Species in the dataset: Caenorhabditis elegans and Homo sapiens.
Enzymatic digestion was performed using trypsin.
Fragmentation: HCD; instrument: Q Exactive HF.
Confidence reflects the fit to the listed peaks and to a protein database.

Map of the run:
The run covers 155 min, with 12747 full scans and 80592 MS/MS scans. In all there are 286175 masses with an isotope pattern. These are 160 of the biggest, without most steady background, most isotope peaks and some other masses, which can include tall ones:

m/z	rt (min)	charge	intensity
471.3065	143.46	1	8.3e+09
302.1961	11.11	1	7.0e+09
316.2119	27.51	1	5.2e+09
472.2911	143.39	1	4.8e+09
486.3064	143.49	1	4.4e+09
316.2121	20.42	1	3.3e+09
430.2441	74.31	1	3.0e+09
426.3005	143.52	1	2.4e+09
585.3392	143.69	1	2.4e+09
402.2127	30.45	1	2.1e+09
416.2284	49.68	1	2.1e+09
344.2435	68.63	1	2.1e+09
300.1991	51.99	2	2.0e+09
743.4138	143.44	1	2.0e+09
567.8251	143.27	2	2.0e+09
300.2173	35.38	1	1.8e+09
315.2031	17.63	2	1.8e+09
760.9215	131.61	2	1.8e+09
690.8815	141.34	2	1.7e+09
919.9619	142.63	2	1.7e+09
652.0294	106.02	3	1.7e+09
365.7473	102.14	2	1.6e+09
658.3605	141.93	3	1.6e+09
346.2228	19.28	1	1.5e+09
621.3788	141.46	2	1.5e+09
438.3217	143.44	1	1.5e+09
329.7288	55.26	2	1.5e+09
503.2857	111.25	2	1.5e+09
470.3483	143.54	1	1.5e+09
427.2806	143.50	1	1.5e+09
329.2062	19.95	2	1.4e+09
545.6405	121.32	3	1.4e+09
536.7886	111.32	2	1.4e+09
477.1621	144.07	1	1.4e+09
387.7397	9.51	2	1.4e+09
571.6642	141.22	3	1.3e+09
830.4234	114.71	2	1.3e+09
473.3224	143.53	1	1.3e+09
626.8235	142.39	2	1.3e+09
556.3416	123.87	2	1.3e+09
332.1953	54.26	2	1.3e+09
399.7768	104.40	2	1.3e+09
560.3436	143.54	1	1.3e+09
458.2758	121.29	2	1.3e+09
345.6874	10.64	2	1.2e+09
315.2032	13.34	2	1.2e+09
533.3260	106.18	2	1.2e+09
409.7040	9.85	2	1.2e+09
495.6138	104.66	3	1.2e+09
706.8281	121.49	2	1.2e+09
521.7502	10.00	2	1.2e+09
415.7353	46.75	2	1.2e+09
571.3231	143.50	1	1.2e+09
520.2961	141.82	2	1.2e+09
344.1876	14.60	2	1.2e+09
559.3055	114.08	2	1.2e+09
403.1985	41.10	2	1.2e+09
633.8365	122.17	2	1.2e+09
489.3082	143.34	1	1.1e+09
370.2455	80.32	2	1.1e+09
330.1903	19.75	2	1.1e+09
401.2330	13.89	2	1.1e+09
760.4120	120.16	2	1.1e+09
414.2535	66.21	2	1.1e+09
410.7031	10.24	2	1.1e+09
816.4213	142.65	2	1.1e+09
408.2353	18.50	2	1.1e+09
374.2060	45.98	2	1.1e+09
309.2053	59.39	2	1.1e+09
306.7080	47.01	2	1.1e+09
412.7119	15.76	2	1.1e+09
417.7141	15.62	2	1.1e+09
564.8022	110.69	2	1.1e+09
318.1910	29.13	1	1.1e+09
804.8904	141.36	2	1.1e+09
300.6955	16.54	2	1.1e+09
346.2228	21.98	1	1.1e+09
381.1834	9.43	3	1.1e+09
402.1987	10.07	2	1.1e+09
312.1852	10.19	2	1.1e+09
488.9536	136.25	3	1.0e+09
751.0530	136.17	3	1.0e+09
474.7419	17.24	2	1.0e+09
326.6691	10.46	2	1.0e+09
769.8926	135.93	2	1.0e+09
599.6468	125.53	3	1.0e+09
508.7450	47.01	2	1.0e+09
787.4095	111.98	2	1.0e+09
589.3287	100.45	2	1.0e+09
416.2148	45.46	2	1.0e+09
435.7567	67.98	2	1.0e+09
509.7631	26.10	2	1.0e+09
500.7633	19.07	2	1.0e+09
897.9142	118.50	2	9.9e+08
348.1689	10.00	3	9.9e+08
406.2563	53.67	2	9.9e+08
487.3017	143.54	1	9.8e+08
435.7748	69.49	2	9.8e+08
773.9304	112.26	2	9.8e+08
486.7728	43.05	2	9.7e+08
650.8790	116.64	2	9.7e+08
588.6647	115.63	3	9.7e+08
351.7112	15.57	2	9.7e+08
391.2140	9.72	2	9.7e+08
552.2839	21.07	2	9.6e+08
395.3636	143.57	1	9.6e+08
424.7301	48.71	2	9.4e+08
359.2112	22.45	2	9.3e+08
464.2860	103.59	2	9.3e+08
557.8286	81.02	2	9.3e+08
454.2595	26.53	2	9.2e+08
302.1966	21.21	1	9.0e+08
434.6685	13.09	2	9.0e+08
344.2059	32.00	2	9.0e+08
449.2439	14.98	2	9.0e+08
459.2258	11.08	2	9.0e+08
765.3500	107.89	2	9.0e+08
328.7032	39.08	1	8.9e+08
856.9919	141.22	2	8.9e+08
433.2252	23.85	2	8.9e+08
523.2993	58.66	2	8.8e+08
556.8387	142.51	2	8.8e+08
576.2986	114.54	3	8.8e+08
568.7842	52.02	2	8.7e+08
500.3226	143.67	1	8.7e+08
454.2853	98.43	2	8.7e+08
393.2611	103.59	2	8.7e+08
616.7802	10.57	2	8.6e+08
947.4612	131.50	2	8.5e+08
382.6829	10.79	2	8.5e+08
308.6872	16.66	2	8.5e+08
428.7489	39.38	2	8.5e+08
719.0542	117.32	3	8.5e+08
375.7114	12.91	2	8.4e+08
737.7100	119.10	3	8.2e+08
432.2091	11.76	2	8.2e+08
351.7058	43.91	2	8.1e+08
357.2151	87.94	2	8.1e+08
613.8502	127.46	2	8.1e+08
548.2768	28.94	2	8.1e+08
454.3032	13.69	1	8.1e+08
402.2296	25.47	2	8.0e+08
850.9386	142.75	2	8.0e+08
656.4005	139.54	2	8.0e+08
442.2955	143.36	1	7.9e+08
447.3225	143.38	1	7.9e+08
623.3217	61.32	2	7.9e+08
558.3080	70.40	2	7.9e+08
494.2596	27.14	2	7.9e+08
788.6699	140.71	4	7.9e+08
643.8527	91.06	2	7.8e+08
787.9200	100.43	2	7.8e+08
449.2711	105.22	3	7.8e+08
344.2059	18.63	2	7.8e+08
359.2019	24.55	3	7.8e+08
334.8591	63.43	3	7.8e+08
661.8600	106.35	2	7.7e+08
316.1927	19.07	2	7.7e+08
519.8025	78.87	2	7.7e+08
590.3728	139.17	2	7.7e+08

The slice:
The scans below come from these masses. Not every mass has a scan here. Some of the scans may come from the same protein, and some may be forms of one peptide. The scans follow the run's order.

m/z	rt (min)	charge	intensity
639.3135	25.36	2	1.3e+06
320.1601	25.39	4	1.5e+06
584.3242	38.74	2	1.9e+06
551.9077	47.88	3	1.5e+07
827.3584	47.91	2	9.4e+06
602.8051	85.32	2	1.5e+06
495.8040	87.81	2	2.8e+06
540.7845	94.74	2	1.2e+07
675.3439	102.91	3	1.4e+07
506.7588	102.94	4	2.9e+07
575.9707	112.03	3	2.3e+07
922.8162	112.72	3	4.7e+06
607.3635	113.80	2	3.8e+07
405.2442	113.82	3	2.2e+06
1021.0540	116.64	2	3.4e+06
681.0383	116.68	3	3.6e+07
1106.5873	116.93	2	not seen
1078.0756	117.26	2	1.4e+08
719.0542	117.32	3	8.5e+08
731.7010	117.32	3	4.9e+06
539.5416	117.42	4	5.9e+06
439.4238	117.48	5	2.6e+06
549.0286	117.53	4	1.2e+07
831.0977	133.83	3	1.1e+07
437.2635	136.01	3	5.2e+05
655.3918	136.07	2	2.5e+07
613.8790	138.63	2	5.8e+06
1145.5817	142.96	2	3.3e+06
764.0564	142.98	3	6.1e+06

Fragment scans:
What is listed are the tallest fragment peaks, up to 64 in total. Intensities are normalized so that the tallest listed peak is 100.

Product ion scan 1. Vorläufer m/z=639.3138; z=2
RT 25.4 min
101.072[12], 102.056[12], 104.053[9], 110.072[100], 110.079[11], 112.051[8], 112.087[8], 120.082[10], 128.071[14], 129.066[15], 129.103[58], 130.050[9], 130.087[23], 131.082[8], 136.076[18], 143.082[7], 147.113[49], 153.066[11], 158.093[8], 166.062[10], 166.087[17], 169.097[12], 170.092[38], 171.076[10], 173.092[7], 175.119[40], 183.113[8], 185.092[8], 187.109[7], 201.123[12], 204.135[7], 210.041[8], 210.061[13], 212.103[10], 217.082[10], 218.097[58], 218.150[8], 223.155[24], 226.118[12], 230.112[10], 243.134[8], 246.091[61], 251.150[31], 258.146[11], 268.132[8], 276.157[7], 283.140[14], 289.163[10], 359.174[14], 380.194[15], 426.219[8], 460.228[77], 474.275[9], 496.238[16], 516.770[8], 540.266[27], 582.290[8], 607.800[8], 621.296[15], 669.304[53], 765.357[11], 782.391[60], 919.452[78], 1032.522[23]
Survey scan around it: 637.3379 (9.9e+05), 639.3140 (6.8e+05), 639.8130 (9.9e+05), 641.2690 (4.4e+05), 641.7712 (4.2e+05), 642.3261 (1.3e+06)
Possible identities:
1. NMIHIENHNR: high
Fragment annotation:
* 175.119 = y1
* 289.163 = y2
* 426.219 = y3
* 540.266 = y4
* 669.304 = y5
* 782.391 = y6
* 919.452 = y7
* 460.228 = y7^2
* 1032.522 = y8
* 516.770 = y8^2
* 582.290 = y9^2
* 246.091 = b2
* 359.174 = b3
* 496.238 = b4
* 158.093 = y1-NH3
* 765.357 = y6-NH3
* 218.097 = a2
* 223.155 = IH-CO internal
* 243.134 = IE internal
* 251.150 = IH internal
* 380.194 = HIE internal
* 102.056 = E immonium
* 104.053 = M immonium
* 110.072 = H immonium
* 112.087 = R-NH3 immonium

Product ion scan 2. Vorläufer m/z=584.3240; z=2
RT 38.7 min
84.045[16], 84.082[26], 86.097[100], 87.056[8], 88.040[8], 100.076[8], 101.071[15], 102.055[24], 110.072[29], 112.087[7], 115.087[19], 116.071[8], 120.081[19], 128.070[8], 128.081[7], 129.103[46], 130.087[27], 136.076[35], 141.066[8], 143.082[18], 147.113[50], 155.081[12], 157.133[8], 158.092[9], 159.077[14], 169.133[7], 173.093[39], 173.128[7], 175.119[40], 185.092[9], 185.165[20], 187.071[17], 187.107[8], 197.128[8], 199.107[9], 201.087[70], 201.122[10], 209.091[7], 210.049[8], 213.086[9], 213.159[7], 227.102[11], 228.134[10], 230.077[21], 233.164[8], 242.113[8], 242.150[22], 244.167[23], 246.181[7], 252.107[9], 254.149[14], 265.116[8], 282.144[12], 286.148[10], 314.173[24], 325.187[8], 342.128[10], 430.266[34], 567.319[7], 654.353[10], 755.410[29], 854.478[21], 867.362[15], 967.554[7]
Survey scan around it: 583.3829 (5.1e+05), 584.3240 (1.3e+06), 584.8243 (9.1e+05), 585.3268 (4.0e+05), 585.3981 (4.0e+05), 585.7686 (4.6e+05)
Possible identities:
1. AELVTSHPSVK: high
Fragment annotation:
* 147.113 = y1
* 246.181 = y2
* 430.266 = y4
* 567.319 = y5
* 654.353 = y6
* 755.410 = y7
* 854.478 = y8
* 967.554 = y9
* 201.087 = b2
* 314.173 = b3
* 129.103 = y1-H2O
* 130.087 = y1-NH3
* 173.093 = a2
* 173.128 = VT-CO internal
* 185.092 = PS internal
* 185.165 = LV-CO internal
* 187.107 = SV internal
* 201.122 = VT internal
* 213.159 = LV internal
* 84.045 = E-H2O immonium
* 84.082 = K-NH3 immonium
* 86.097 = L/I immonium
* 102.055 = E immonium
* 110.072 = H immonium

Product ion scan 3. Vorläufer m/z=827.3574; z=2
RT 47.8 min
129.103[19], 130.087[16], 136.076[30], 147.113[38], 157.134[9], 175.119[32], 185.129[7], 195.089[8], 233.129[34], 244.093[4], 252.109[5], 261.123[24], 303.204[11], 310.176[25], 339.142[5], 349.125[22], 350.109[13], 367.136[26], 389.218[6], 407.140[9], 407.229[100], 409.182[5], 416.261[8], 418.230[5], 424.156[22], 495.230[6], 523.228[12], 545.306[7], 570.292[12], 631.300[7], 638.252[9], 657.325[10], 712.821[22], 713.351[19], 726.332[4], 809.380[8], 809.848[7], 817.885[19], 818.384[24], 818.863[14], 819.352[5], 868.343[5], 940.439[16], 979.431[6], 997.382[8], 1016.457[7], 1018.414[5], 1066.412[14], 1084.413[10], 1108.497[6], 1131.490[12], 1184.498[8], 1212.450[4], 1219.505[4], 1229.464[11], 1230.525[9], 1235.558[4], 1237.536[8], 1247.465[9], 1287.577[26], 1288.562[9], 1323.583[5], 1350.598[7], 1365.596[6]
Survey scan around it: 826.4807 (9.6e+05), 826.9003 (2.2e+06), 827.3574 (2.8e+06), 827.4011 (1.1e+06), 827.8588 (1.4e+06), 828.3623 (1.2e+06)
Possible identities:
1. DNHGVDTEESYPYK: high
Fragment annotation:
* 147.113 = y1
* 310.176 = y2
* 407.229 = y3
* 570.292 = y4
* 657.325 = y5
* 1016.457 = y8
* 1131.490 = y9
* 1287.577 = y11
* 712.821 = y12^2
* 367.136 = b3
* 424.156 = b4
* 523.228 = b5
* 638.252 = b6
* 868.343 = b8
* 997.382 = b9
* 1084.413 = b10
* 129.103 = y1-H2O
* 130.087 = y1-NH3
* 389.218 = y3-H2O
* 349.125 = b3-H2O
* 350.109 = b3-NH3
* 1066.412 = b10-H2O
* 1229.464 = b11-H2O
* 339.142 = a3
* 495.230 = a5
* 195.089 = HG internal
* 233.129 = YP-CO internal
* 252.109 = NH internal
* 261.123 = YP internal
* 409.182 = HGVD internal
* 136.076 = Y immonium

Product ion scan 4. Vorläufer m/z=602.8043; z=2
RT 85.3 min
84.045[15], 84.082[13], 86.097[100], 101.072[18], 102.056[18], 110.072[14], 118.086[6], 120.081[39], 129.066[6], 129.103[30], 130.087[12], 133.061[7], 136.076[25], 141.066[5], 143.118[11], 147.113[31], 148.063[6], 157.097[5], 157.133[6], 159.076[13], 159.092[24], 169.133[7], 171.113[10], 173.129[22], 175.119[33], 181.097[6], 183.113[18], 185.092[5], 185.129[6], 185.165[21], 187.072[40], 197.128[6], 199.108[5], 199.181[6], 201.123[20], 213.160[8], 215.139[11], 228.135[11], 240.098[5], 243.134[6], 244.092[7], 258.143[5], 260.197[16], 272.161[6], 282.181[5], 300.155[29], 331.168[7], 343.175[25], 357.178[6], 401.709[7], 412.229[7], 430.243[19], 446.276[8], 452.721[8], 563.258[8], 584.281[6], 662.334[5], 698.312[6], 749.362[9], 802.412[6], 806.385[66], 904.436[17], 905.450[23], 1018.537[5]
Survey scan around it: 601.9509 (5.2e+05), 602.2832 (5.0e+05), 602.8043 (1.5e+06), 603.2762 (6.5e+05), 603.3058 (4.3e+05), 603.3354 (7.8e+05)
Possible identities:
1. GELVGSVC[+57.0215]LDR: high
Fragment annotation:
* 175.119 = y1
* 563.258 = y4
* 662.334 = y5
* 749.362 = y6
* 806.385 = y7
* 905.450 = y8
* 1018.537 = y9
* 187.072 = b2
* 300.155 = b3
* 159.076 = a2
* 272.161 = a3
* 84.045 = E-H2O immonium
* 86.097 = L/I immonium
* 102.056 = E immonium

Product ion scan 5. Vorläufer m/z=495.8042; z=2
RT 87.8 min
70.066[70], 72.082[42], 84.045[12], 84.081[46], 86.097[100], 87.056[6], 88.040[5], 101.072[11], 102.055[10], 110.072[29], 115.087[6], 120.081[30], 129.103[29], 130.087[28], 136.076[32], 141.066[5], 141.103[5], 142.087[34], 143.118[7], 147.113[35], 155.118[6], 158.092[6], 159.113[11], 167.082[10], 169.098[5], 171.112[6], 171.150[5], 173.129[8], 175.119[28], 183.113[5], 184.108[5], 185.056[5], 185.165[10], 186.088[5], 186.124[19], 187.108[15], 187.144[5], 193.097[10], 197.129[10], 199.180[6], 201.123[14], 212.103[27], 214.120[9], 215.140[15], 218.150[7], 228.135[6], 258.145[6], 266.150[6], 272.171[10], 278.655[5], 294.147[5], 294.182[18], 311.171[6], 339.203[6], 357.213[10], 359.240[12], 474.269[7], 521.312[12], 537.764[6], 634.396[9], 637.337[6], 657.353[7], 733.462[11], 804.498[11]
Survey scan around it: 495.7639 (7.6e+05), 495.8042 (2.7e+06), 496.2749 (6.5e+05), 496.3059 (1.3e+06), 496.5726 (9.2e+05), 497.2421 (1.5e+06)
Possible identities:
1. K[+58.0055]AVIGGIFK: medium
Fragment annotation:
* 147.113 = y1
* 294.182 = y2
* 521.312 = y5
* 634.396 = y6
* 733.462 = y7
* 804.498 = y8
* 258.145 = b2
* 357.213 = b3
* 129.103 = y1-H2O
* 130.087 = y1-NH3
* 339.203 = b3-H2O
* 159.113 = a1
* 228.135 = IGG internal
* 72.082 = V immonium
* 84.081 = K-NH3 immonium
* 86.097 = L/I immonium
* 120.081 = F immonium

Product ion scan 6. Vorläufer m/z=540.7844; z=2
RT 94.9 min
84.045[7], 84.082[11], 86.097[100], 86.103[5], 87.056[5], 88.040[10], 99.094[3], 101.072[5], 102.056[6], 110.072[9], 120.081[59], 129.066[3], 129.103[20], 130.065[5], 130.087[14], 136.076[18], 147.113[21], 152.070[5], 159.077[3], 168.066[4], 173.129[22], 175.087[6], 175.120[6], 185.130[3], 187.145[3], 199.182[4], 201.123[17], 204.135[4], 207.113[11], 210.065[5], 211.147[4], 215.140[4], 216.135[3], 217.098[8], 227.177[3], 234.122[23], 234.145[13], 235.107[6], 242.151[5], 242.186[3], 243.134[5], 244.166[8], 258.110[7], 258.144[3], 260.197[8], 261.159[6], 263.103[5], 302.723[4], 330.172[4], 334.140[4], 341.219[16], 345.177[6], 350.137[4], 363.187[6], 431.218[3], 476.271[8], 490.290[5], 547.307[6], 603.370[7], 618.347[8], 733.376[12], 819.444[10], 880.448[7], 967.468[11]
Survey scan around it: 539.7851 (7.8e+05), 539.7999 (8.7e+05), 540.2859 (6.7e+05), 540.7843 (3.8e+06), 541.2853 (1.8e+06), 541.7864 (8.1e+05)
Possible identities:
1. LSFDAALESK: high
Fragment annotation:
* 147.113 = y1
* 234.145 = y2
* 363.187 = y3
* 476.271 = y4
* 547.307 = y5
* 618.347 = y6
* 733.376 = y7
* 880.448 = y8
* 967.468 = y9
* 201.123 = b2
* 129.103 = y1-H2O
* 130.087 = y1-NH3
* 216.135 = y2-H2O
* 345.177 = y3-H2O
* 173.129 = a2
* 185.130 = AL internal
* 207.113 = SF-CO internal
* 215.140 = LE-CO internal
* 217.098 = SF-H2O internal
* 235.107 = SF internal
* 243.134 = LE internal
* 258.110 = DAA internal
* 263.103 = FD internal
* 334.140 = FDA internal
* 350.137 = SFD internal
* 84.045 = E-H2O immonium
* 84.082 = K-NH3 immonium
* 86.097 = L/I immonium
* 88.040 = D immonium
* 102.056 = E immonium
* 120.081 = F immonium

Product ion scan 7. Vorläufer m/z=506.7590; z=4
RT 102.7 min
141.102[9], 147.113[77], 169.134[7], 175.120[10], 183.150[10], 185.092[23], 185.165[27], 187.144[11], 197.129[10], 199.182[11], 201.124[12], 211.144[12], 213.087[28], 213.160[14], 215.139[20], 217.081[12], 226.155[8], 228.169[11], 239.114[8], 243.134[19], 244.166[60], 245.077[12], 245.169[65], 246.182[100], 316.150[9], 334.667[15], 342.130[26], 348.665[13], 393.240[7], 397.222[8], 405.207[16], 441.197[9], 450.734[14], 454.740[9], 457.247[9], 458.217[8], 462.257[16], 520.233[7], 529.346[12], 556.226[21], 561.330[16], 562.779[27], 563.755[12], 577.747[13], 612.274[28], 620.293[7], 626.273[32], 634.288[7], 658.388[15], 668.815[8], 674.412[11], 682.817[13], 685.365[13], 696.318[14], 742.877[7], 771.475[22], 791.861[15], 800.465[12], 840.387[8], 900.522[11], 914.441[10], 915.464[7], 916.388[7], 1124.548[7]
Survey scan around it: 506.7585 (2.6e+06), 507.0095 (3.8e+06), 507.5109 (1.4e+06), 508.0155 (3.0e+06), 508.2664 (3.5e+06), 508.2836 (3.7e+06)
Possible identities:
1. VPDEVDWRDTHLVTDVK: high
Fragment annotation:
* 147.113 = y1
* 246.182 = y2
* 462.257 = y4
* 561.330 = y5
* 674.412 = y6
* 685.365 = y11^2
* 457.247 = y11^3
* 742.877 = y12^2
* 914.441 = y15^2
* 197.129 = b2
* 441.197 = b4
* 228.169 = y2-H2O
* 169.134 = a2
* 316.150 = VTD internal
* 342.130 = PDE internal
* 458.217 = DWR internal
* 556.226 = PDEVD internal

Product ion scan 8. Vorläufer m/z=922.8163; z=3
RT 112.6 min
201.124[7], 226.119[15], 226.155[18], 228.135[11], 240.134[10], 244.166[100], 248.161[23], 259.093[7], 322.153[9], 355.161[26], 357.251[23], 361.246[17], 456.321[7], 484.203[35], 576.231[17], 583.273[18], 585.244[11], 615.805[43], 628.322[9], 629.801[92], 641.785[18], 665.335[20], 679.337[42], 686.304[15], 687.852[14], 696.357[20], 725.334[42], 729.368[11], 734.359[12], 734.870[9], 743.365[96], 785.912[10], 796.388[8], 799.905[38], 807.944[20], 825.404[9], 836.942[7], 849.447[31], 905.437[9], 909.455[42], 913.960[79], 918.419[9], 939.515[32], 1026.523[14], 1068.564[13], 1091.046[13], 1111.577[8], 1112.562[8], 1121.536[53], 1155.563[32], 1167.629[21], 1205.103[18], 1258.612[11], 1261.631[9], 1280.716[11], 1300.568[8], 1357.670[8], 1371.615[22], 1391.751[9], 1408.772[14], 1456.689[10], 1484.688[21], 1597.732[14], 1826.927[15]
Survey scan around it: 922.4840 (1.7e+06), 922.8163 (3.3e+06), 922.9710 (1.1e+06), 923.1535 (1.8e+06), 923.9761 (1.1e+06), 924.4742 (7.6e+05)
Possible identities:
1. GQNGPRN[+0.9840]ALPDHVQIVEPQEEVLPK isolated at M+1: low
2. GQN[+0.9840]GPRNALPDHVQIVEPQEEVLPK isolated at M+1: very low
Fragment annotation (best match):
* 244.166 = y2
* 357.251 = y3
* 456.321 = y4
* 939.515 = y8
* 1068.564 = y9
* 1167.629 = y10
* 1280.716 = y11
* 1408.772 = y12
* 725.334 = b7
* 909.455 = b9
* 1121.536 = b11
* 1258.612 = b12
* 629.801 = b12^2
* 1357.670 = b13
* 679.337 = b13^2
* 743.365 = b14^2
* 799.905 = b15^2
* 849.447 = b16^2
* 1826.927 = b17
* 913.960 = b17^2
* 1026.523 = b19^2
* 1091.046 = b20^2
* 1155.563 = b21^2
* 1205.103 = b22^2
* 1261.631 = b23^2
* 226.155 = y2-H2O
* 1391.751 = y12-NH3
* 734.359 = b14-H2O^2
* 905.437 = b17-NH3^2
* 226.119 = PQ internal
* 228.135 = VQ internal
* 259.093 = EE internal
* 355.161 = EPQ internal
* 484.203 = EPQE internal
* 583.273 = PQEEV internal
* 696.357 = PQEEVL internal

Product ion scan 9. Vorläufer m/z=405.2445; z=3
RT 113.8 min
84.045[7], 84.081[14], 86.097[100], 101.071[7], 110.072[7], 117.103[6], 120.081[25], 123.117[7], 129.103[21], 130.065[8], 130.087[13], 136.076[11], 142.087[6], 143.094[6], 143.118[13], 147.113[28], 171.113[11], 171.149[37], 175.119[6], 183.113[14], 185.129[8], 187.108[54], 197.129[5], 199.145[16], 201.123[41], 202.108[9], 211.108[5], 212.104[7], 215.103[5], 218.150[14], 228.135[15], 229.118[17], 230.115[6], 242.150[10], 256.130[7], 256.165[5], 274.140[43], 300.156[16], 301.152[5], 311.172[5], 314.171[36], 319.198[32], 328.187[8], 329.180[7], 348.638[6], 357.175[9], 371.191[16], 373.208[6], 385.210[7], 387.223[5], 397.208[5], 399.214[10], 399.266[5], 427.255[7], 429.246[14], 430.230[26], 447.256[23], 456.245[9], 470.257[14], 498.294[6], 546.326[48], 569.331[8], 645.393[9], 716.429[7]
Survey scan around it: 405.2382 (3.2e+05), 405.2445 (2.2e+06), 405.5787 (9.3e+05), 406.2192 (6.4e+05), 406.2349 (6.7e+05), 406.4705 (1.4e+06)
Possible identities:
1. VVDIAAVVQTAK: high
Fragment annotation:
* 147.113 = y1
* 218.150 = y2
* 319.198 = y3
* 447.256 = y4
* 546.326 = y5
* 645.393 = y6
* 716.429 = y7
* 199.145 = b2
* 314.171 = b3
* 427.255 = b4
* 498.294 = b5
* 569.331 = b6
* 129.103 = y1-H2O
* 130.087 = y1-NH3
* 201.123 = y2-NH3
* 429.246 = y4-H2O
* 430.230 = y4-NH3
* 171.149 = a2
* 143.118 = AV-CO internal
* 171.113 = AV internal
* 185.129 = IA internal
* 187.108 = VD-CO internal
* 212.104 = QT-H2O internal
* 215.103 = VD internal
* 228.135 = VQ internal
* 229.118 = DI internal
* 230.115 = QT internal
* 242.150 = AAV internal
* 256.165 = IAA internal
* 300.156 = DIA internal
* 301.152 = QTA internal
* 311.172 = VQT-H2O internal
* 328.187 = VDI internal
* 329.180 = VQT internal
* 371.191 = DIAA internal
* 84.045 = Q-NH3 immonium
* 84.081 = K-NH3 immonium
* 86.097 = L/I immonium
* 101.071 = Q immonium

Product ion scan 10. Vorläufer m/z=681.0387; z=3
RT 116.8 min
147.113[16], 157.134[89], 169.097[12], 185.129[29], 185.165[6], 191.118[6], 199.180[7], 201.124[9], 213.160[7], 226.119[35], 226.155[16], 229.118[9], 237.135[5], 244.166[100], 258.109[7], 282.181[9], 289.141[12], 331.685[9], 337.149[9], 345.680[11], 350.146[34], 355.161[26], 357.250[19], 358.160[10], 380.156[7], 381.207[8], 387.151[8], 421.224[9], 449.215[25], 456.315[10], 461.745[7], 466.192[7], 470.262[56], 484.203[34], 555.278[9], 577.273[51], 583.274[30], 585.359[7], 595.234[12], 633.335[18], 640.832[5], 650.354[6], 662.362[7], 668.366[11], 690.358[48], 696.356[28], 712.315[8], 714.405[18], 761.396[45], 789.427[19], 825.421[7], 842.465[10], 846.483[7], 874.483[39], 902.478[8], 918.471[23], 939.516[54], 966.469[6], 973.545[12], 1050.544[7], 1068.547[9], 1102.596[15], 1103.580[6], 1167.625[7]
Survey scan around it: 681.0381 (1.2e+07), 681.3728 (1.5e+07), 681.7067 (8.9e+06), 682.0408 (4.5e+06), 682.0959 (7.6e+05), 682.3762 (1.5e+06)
Possible identities:
1. ALPDHVQIVEPQEEVLPK: high
Fragment annotation:
* 147.113 = y1
* 244.166 = y2
* 357.250 = y3
* 456.315 = y4
* 585.359 = y5
* 714.405 = y6
* 842.465 = y7
* 939.516 = y8
* 470.262 = y8^2
* 1068.547 = y9
* 1167.625 = y10
* 185.129 = b2
* 282.181 = b3
* 633.335 = b6
* 761.396 = b7
* 874.483 = b8
* 973.545 = b9
* 1102.596 = b10
* 226.155 = y2-H2O
* 461.745 = y8-NH3^2
* 1050.544 = y9-H2O
* 157.134 = a2
* 846.483 = a8
* 185.165 = IV-CO internal
* 201.124 = VE-CO internal
* 213.160 = IV internal
* 226.119 = PQ internal
* 229.118 = VE internal
* 237.135 = HV internal
* 258.109 = QE internal
* 337.149 = EPQ-H2O internal
* 350.146 = PDH internal
* 355.161 = EPQ internal
* 358.160 = EEV internal
* 387.151 = QEE internal
* 449.215 = PDHV internal
* 484.203 = EPQE internal
* 577.273 = PDHVQ internal
* 583.274 = PQEEV internal
* 690.358 = PDHVQI internal
* 696.356 = PQEEVL internal

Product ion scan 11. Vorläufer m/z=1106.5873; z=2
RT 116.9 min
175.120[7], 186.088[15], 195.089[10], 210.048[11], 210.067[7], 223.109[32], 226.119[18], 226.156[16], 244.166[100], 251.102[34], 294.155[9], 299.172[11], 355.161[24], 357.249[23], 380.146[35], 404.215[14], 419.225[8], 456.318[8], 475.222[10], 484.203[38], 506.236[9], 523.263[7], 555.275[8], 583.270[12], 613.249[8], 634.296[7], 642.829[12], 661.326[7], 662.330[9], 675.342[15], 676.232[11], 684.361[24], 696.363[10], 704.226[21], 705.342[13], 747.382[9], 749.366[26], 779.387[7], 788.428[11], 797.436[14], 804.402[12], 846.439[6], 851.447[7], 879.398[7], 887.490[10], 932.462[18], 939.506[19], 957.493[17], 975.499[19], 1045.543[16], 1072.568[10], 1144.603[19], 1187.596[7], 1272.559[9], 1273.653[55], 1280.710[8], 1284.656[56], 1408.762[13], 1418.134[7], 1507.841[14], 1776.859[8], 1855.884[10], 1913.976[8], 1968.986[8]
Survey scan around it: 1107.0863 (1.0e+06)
Compared with scan 10, the neutral mass is about 171.07 Da heavier. Shared peaks include that scan's y2, y3, y4 and y8. Moved by the same mass: that scan's b6 to 804.402 (b7 here), b7 to 932.462 (b8 here), b8 to 1045.543 (b9 here), b9 to 1144.603 (b10 here), b10 to 1273.653 (b11 here).
Possible identities:
1. NALPDH[+57.0215]VQIVEPQEEVLPK: medium
Fragment annotation:
* 244.166 = y2
* 357.249 = y3
* 456.318 = y4
* 939.506 = y8
* 1280.710 = y11
* 1408.762 = y12
* 1507.841 = y13
* 851.447 = y14^2
* 1913.976 = y16
* 957.493 = y16^2
* 186.088 = b2
* 299.172 = b3
* 705.342 = b6
* 804.402 = b7
* 932.462 = b8
* 1045.543 = b9
* 1144.603 = b10
* 1273.653 = b11
* 1855.884 = b16
* 1968.986 = b17
* 226.156 = y2-H2O
* 696.363 = y12-NH3^2
* 355.161 = EPQ internal
* 484.203 = EPQE internal
* 506.236 = PDH[+57.0215]V internal
* 583.270 = PQEEV internal
* 634.296 = PDH[+57.0215]VQ internal
* 747.382 = PDH[+57.0215]VQI internal

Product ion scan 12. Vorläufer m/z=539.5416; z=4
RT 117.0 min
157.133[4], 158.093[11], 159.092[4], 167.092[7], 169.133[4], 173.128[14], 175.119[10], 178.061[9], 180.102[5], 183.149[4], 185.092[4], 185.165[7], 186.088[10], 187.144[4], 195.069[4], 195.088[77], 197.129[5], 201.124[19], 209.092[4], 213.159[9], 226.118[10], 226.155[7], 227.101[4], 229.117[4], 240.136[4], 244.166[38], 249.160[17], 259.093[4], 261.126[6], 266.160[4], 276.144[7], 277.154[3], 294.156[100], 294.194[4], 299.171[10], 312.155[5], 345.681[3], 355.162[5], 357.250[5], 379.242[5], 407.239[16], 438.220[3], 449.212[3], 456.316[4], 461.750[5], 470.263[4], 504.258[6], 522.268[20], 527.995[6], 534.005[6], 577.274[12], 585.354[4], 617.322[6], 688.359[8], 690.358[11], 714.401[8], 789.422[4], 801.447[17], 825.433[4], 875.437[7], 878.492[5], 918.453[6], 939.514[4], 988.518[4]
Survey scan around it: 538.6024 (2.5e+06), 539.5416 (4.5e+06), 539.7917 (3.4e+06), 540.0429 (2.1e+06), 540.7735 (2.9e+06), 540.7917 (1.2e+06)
Against scan 10, the neutral mass is about 114.04 Da heavier. Shared peaks include scan 10's y2, y3, y4, y5, y6, y8 and y8^2. Shifted by that mass: scan 10's b2 to 299.171 (b3 here), b7 to 875.437 (b8 here), b8 to 988.518 (b9 here).
Possible identities:
1. NALPDHVQIVEPQEEVLPK: high
Fragment annotation:
* 244.166 = y2
* 357.250 = y3
* 456.316 = y4
* 585.354 = y5
* 714.401 = y6
* 939.514 = y8
* 470.263 = y8^2
* 186.088 = b2
* 299.171 = b3
* 875.437 = b8
* 438.220 = b8^2
* 988.518 = b9
* 226.155 = y2-H2O
* 825.433 = y7-NH3
* 461.750 = y8-NH3^2
* 158.093 = a2

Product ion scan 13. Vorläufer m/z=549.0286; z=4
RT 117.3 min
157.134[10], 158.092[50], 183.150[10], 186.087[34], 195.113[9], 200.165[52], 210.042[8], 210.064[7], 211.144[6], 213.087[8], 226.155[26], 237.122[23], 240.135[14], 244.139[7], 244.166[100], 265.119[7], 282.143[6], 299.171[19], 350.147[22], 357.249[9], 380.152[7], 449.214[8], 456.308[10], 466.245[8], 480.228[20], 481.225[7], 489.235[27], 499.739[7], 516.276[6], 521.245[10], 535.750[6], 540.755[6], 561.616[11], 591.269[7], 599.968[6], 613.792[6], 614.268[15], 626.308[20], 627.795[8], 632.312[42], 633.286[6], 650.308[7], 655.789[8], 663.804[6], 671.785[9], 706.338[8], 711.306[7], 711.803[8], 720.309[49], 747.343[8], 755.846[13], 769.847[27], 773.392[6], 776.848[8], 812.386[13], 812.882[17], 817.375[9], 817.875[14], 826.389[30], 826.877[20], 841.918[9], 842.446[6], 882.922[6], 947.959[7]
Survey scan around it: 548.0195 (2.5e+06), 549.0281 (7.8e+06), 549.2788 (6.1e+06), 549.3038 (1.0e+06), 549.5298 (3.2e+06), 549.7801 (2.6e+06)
Against scan 12, the neutral mass is about 37.95 Da heavier. The peaks in common include scan 12's b2, b3, y2 and y3.
Possible identities:
1. NALPDHVQIVEPQEEVLPK and a calcium ion in place of two protons (+37.947 Da), position not fixed by the fragments: fairly high
Fragment annotation:
* 244.166 = y2
* 357.249 = y3
* 842.446 = y7
* 773.392 = y13^2
* 841.918 = y14^2
* 561.616 = y14^3
* 599.968 = y15^3
* 947.959 = y16^2
* 632.312 = y16^3
* 186.087 = b2
* 299.171 = b3
* 627.795 = b11^2
* 226.155 = y2-H2O
* 282.143 = b3-NH3
* 158.092 = a2
* 350.147 = PDH internal
* 380.152 = IVE[+37.9469] internal
* 449.214 = PDHV internal

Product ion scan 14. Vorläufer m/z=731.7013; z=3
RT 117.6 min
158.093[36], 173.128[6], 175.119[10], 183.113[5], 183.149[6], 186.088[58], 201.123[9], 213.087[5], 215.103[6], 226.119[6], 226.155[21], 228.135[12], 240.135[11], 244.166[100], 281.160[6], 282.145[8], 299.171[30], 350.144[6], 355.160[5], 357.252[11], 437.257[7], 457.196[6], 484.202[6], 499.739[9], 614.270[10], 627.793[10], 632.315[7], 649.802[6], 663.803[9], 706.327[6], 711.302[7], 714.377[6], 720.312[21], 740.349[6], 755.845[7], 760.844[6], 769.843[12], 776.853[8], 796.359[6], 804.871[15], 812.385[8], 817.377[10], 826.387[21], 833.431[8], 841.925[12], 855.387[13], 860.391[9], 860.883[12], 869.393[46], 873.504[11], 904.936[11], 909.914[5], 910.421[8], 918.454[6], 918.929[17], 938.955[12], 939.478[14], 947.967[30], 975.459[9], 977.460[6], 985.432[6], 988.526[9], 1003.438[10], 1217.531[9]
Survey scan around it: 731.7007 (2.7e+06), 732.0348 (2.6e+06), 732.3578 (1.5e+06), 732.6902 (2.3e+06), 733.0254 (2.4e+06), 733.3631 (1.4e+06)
The same neutral mass as scan 13, at another charge and at about the same time. The peaks in common include scan 13's b2, b3, b11^2, y2, y3, y14^2, y16^2 and y16^3.
Possible identities:
1. NALPDHVQIVEPQEEVLPK with a calcium ion in place of two protons (+37.947 Da); the site is not settled: fairly high
Fragment annotation:
* 244.166 = y2
* 357.252 = y3
* 841.925 = y14^2
* 947.967 = y16^2
* 632.315 = y16^3
* 186.088 = b2
* 299.171 = b3
* 988.526 = b9
* 627.793 = b11^2
* 740.349 = b13^2
* 804.871 = b14^2
* 869.393 = b15^2
* 918.929 = b16^2
* 975.459 = b17^2
* 226.155 = y2-H2O
* 938.955 = y16-H2O^2
* 281.160 = b3-H2O
* 282.145 = b3-NH3
* 796.359 = b14-NH3^2
* 860.391 = b15-H2O^2
* 860.883 = b15-NH3^2
* 909.914 = b16-H2O^2
* 910.421 = b16-NH3^2
* 158.093 = a2
* 213.087 = PD internal
* 226.119 = PQ internal
* 228.135 = VQ internal
* 350.144 = PDH internal
* 355.160 = PQE internal
* 484.202 = PQEE internal

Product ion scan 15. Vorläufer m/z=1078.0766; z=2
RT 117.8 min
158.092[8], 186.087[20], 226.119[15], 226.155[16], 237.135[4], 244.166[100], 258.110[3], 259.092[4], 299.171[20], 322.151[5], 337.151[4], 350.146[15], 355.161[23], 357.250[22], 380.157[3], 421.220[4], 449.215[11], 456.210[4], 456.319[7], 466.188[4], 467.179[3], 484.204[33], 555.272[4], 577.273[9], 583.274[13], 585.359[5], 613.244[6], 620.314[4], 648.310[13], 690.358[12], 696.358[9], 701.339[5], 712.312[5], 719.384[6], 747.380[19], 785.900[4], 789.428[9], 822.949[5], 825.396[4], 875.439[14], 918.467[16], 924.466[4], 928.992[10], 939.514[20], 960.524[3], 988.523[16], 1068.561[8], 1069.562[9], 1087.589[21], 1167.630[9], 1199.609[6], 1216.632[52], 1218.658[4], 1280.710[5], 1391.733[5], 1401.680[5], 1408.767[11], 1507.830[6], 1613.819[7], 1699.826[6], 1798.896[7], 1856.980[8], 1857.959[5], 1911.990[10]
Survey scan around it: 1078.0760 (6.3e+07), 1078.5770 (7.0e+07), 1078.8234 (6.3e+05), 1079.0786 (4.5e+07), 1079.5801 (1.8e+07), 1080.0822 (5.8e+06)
The same neutral mass as scan 12, at another charge. Shared peaks include that scan's b3, b8, b9, y2, y3, y4, y5 and y8.
Possible identities:
1. NALPDHVQIVEPQEEVLPK: high
Fragment annotation:
* 244.166 = y2
* 357.250 = y3
* 456.319 = y4
* 585.359 = y5
* 939.514 = y8
* 1068.561 = y9
* 1167.630 = y10
* 1280.710 = y11
* 1408.767 = y12
* 1507.830 = y13
* 822.949 = y14^2
* 1856.980 = y16
* 928.992 = y16^2
* 186.087 = b2
* 299.171 = b3
* 648.310 = b6
* 747.380 = b7
* 875.439 = b8
* 988.523 = b9
* 1087.589 = b10
* 1216.632 = b11
* 785.900 = b14^2
* 1699.826 = b15
* 1798.896 = b16
* 1911.990 = b17
* 226.155 = y2-H2O
* 1391.733 = y12-NH3
* 1199.609 = b11-NH3
* 158.092 = a2
* 620.314 = a6
* 719.384 = a7
* 960.524 = a9
* 1069.562 = precursor-NH3^2
* 226.119 = PQ internal
* 237.135 = HV internal
* 258.110 = QE internal
* 259.092 = EE internal
* 337.151 = EPQ-H2O internal
* 350.146 = PDH internal
* 355.161 = EPQ internal
* 449.215 = PDHV internal
* 484.204 = EPQE internal
* 577.273 = PDHVQ internal
* 583.274 = PQEEV internal
* 690.358 = PDHVQI internal
* 696.358 = PQEEVL internal

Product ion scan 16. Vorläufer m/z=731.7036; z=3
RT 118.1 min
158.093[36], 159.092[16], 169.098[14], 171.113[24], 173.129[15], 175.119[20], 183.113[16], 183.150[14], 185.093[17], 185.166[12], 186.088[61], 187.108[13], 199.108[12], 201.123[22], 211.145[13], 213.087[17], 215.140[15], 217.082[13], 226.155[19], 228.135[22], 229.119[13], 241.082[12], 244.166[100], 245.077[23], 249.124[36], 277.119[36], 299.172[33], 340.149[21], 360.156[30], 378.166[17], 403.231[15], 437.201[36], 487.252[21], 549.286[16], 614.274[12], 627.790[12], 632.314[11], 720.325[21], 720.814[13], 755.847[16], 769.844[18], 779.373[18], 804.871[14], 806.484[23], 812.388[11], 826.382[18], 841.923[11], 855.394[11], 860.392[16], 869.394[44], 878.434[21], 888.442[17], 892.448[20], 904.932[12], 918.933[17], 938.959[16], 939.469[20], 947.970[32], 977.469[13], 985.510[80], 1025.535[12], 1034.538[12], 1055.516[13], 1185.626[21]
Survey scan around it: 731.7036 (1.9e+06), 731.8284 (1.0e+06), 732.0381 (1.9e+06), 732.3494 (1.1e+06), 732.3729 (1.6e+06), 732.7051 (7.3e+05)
Possible identities: no peptide assigned

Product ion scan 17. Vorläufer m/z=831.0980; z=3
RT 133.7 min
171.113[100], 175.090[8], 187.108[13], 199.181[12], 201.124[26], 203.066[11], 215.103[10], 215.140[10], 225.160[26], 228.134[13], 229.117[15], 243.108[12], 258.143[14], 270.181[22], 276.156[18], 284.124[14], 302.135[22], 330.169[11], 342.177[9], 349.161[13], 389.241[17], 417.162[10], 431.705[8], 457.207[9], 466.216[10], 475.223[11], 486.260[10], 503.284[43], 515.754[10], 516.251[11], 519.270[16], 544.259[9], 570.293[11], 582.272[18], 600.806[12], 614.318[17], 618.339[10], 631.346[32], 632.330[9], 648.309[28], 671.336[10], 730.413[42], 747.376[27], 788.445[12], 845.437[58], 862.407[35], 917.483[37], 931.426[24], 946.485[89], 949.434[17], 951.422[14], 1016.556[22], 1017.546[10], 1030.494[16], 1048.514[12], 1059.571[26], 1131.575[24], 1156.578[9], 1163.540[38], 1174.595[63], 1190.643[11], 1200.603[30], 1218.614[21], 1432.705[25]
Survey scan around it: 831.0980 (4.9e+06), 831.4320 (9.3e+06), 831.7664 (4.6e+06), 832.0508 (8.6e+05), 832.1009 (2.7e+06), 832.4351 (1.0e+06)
Possible identities:
1. VAVPNHGLEVDSVDLTDVQNLEK: high
Fragment annotation:
* 276.156 = y2
* 389.241 = y3
* 503.284 = y4
* 631.346 = y5
* 730.413 = y6
* 845.437 = y7
* 946.485 = y8
* 1059.571 = y9
* 1174.595 = y10
* 171.113 = b2
* 270.181 = b3
* 618.339 = b6
* 788.445 = b8
* 917.483 = b9
* 1016.556 = b10
* 1131.575 = b11
* 1218.614 = b12
* 1432.705 = b14
* 258.143 = y2-H2O
* 486.260 = y4-NH3
* 614.318 = y5-NH3
* 1156.578 = y10-H2O
* 1200.603 = b12-H2O
* 600.806 = b12-H2O^2
* 187.108 = SV internal
* 201.124 = EV-CO internal
* 203.066 = DS internal
* 215.103 = VD internal
* 215.140 = LT internal
* 228.134 = VQ internal
* 229.117 = EV internal
* 243.108 = QN internal
* 284.124 = VDS-H2O internal
* 302.135 = VDS internal
* 330.169 = DLT internal
* 342.177 = VQN internal
* 349.161 = PNH internal
* 417.162 = DSVD internal
* 457.207 = DVQN internal
* 519.270 = PNHGL internal
* 648.309 = PNHGLE internal

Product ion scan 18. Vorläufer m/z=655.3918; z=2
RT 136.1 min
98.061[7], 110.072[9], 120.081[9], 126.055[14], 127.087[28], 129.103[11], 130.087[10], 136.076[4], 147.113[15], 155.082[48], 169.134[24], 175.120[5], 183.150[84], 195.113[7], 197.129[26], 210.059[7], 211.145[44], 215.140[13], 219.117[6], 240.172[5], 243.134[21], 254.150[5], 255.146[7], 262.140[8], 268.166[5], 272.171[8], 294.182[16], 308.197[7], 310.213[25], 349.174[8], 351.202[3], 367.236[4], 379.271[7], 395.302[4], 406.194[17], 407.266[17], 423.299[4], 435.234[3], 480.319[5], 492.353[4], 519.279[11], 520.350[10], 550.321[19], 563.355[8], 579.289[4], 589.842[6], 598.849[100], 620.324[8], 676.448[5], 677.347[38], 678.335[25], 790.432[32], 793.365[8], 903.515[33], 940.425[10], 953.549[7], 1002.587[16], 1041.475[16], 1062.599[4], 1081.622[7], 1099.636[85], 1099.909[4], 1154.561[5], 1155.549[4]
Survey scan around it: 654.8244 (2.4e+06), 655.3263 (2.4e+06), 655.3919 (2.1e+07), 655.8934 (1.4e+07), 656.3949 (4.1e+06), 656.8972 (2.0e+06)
Possible identities:
1. LPPVLLGTLGSDK: high
Fragment annotation:
* 147.113 = y1
* 262.140 = y2
* 349.174 = y3
* 406.194 = y4
* 519.279 = y5
* 620.324 = y6
* 677.347 = y7
* 790.432 = y8
* 903.515 = y9
* 1002.587 = y10
* 1099.636 = y11
* 550.321 = y11^2
* 598.849 = y12^2
* 211.145 = b2
* 308.197 = b3
* 407.266 = b4
* 520.350 = b5
* 129.103 = y1-H2O
* 130.087 = y1-NH3
* 1081.622 = y11-H2O
* 589.842 = y12-H2O^2
* 183.150 = a2
* 379.271 = a4
* 492.353 = a5
* 169.134 = PV-CO internal
* 195.113 = PP internal
* 197.129 = PV internal
* 215.140 = TL internal
* 294.182 = PPV internal
* 310.213 = PVL internal
* 423.299 = PVLL internal
* 480.319 = PVLLG internal

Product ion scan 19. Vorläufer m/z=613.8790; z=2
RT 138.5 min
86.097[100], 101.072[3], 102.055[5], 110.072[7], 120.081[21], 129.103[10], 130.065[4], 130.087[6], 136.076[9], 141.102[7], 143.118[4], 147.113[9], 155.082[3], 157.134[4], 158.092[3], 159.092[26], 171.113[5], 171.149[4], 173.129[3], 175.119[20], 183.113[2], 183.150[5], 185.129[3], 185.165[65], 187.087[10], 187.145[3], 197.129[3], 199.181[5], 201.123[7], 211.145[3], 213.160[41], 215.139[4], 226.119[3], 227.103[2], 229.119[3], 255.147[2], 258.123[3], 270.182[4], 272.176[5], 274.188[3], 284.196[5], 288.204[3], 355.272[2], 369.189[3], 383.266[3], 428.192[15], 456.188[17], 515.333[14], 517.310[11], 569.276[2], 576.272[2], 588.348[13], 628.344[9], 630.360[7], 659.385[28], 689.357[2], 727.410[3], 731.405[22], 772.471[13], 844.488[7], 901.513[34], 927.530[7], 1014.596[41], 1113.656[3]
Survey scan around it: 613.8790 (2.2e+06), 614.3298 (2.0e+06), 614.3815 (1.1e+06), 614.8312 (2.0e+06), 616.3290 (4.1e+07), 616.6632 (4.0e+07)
Possible identities:
1. IVLGITDNLIR: high
Fragment annotation:
* 175.119 = y1
* 288.204 = y2
* 515.333 = y4
* 630.360 = y5
* 731.405 = y6
* 844.488 = y7
* 901.513 = y8
* 1014.596 = y9
* 1113.656 = y10
* 213.160 = b2
* 383.266 = b4
* 158.092 = y1-NH3
* 185.165 = a2
* 355.272 = a4
* 143.118 = LG-CO internal
* 171.113 = LG internal
* 187.145 = IT-CO internal
* 197.129 = IT-H2O internal
* 215.139 = IT internal
* 270.182 = VLG internal
* 284.196 = LGI internal
* 86.097 = L/I immonium

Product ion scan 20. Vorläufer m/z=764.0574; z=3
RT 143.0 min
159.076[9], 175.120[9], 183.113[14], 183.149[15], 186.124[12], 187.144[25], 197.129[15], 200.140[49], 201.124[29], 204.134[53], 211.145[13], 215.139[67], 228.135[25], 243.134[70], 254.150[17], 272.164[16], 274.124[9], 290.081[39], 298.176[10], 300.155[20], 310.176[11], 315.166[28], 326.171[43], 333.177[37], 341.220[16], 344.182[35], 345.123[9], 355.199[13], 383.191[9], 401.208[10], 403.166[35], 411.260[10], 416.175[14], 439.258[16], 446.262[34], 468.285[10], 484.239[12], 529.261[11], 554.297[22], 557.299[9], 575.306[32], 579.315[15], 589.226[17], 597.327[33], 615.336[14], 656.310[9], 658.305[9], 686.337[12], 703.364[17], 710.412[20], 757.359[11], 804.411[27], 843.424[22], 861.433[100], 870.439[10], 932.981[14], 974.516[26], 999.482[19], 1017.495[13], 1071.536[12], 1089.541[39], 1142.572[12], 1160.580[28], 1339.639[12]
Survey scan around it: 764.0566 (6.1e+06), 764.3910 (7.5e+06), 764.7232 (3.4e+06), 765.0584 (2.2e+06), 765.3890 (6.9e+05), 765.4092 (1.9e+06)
Possible identities:
1. LETIGTIC[+57.0215]ELADLGTQELEGK: high
Fragment annotation:
* 204.134 = y2
* 333.177 = y3
* 446.262 = y4
* 575.306 = y5
* 703.364 = y6
* 804.411 = y7
* 861.433 = y8
* 974.516 = y9
* 1089.541 = y10
* 1160.580 = y11
* 243.134 = b2
* 344.182 = b3
* 615.336 = b6
* 1017.495 = b9
* 186.124 = y2-H2O
* 315.166 = y3-H2O
* 557.299 = y5-H2O
* 686.337 = y6-NH3
* 843.424 = y8-H2O
* 1071.536 = y10-H2O
* 1142.572 = y11-H2O
* 326.171 = b3-H2O
* 439.258 = b4-H2O
* 597.327 = b6-H2O
* 710.412 = b7-H2O
* 870.439 = b8-H2O
* 999.482 = b9-H2O
* 215.139 = a2
* 159.076 = GT internal
* 274.124 = IC[+57.0215] internal
* 290.081 = C[+57.0215]E internal
* 300.155 = LAD internal
* 403.166 = IC[+57.0215]E internal
* 416.175 = GTQE internal

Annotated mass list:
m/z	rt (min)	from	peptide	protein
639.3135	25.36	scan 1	NMIHIENHNR	cpl-1
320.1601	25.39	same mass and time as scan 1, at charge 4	NMIHIENHNR	cpl-1
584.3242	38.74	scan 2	AELVTSHPSVK	djr-1.1
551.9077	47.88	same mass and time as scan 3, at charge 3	DNHGVDTEESYPYK	cpl-1
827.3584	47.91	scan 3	DNHGVDTEESYPYK	cpl-1
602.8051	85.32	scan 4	GELVGSVC[+57.0215]LDR	C36A4.4
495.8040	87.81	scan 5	K[+58.0055]AVIGGIFK (uncertain)	rps-3, if the peptide is right
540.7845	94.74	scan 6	LSFDAALESK	C33C12.4
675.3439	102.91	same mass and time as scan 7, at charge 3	VPDEVDWRDTHLVTDVK	cpl-1
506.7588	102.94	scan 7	VPDEVDWRDTHLVTDVK	cpl-1
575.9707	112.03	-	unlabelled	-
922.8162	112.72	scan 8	GQNGPRN[+0.9840]ALPDHVQIVEPQEEVLPK isolated at M+1 (only a guess)	rps-3, if the peptide is right
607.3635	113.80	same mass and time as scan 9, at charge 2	VVDIAAVVQTAK	cth-2
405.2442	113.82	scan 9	VVDIAAVVQTAK	cth-2
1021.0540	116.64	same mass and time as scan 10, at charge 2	ALPDHVQIVEPQEEVLPK	rps-3
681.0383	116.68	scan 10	ALPDHVQIVEPQEEVLPK	rps-3
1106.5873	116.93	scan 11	NALPDH[+57.0215]VQIVEPQEEVLPK (uncertain)	rps-3, if the peptide is right
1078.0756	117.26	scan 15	NALPDHVQIVEPQEEVLPK	rps-3
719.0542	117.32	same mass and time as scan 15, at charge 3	NALPDHVQIVEPQEEVLPK	rps-3
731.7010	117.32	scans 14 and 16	NALPDHVQIVEPQEEVLPK plus a calcium ion in place of two protons (+37.947 Da), site not determined	rps-3
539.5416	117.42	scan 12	NALPDHVQIVEPQEEVLPK	rps-3
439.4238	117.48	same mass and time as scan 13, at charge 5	NALPDHVQIVEPQEEVLPK plus a calcium ion in place of two protons (+37.947 Da), site not determined	rps-3
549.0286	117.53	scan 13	NALPDHVQIVEPQEEVLPK with a calcium ion in place of two protons (+37.947 Da) (unlocalised)	rps-3
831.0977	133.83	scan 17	VAVPNHGLEVDSVDLTDVQNLEK	cth-2
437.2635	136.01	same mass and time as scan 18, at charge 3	LPPVLLGTLGSDK	pes-9
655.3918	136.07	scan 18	LPPVLLGTLGSDK	pes-9
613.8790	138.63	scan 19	IVLGITDNLIR	cth-2
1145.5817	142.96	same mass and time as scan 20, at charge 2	LETIGTIC[+57.0215]ELADLGTQELEGK	pes-9
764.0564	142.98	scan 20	LETIGTIC[+57.0215]ELADLGTQELEGK	pes-9

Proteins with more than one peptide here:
- Scans 1, 3 and 7: 3 peptides of Cathepsin L-like (cpl-1, O45734). These scans cover residues 58-67, 120-136 and 198-211 of its 337 residues.
- Scans 9, 17 and 19: 3 peptides of Putative cystathionine gamma-lyase 2 (cth-2, P55216). These scans cover residues 113-135, 156-167 and 356-366 of its 392 residues.
- Scans 10, 12, 13, 14 and 15: 2 peptides of Small ribosomal subunit protein uS3 (rps-3, P48152). These scans cover residues 204-222 of its 247 residues. Scans 5, 8 and 11 may belong here too.
- Scans 18 and 20: 2 peptides of Peptidase M20 dimerisation domain-containing protein (pes-9, O18000). These scans cover residues 53-73 and 77-89 of its 473 residues.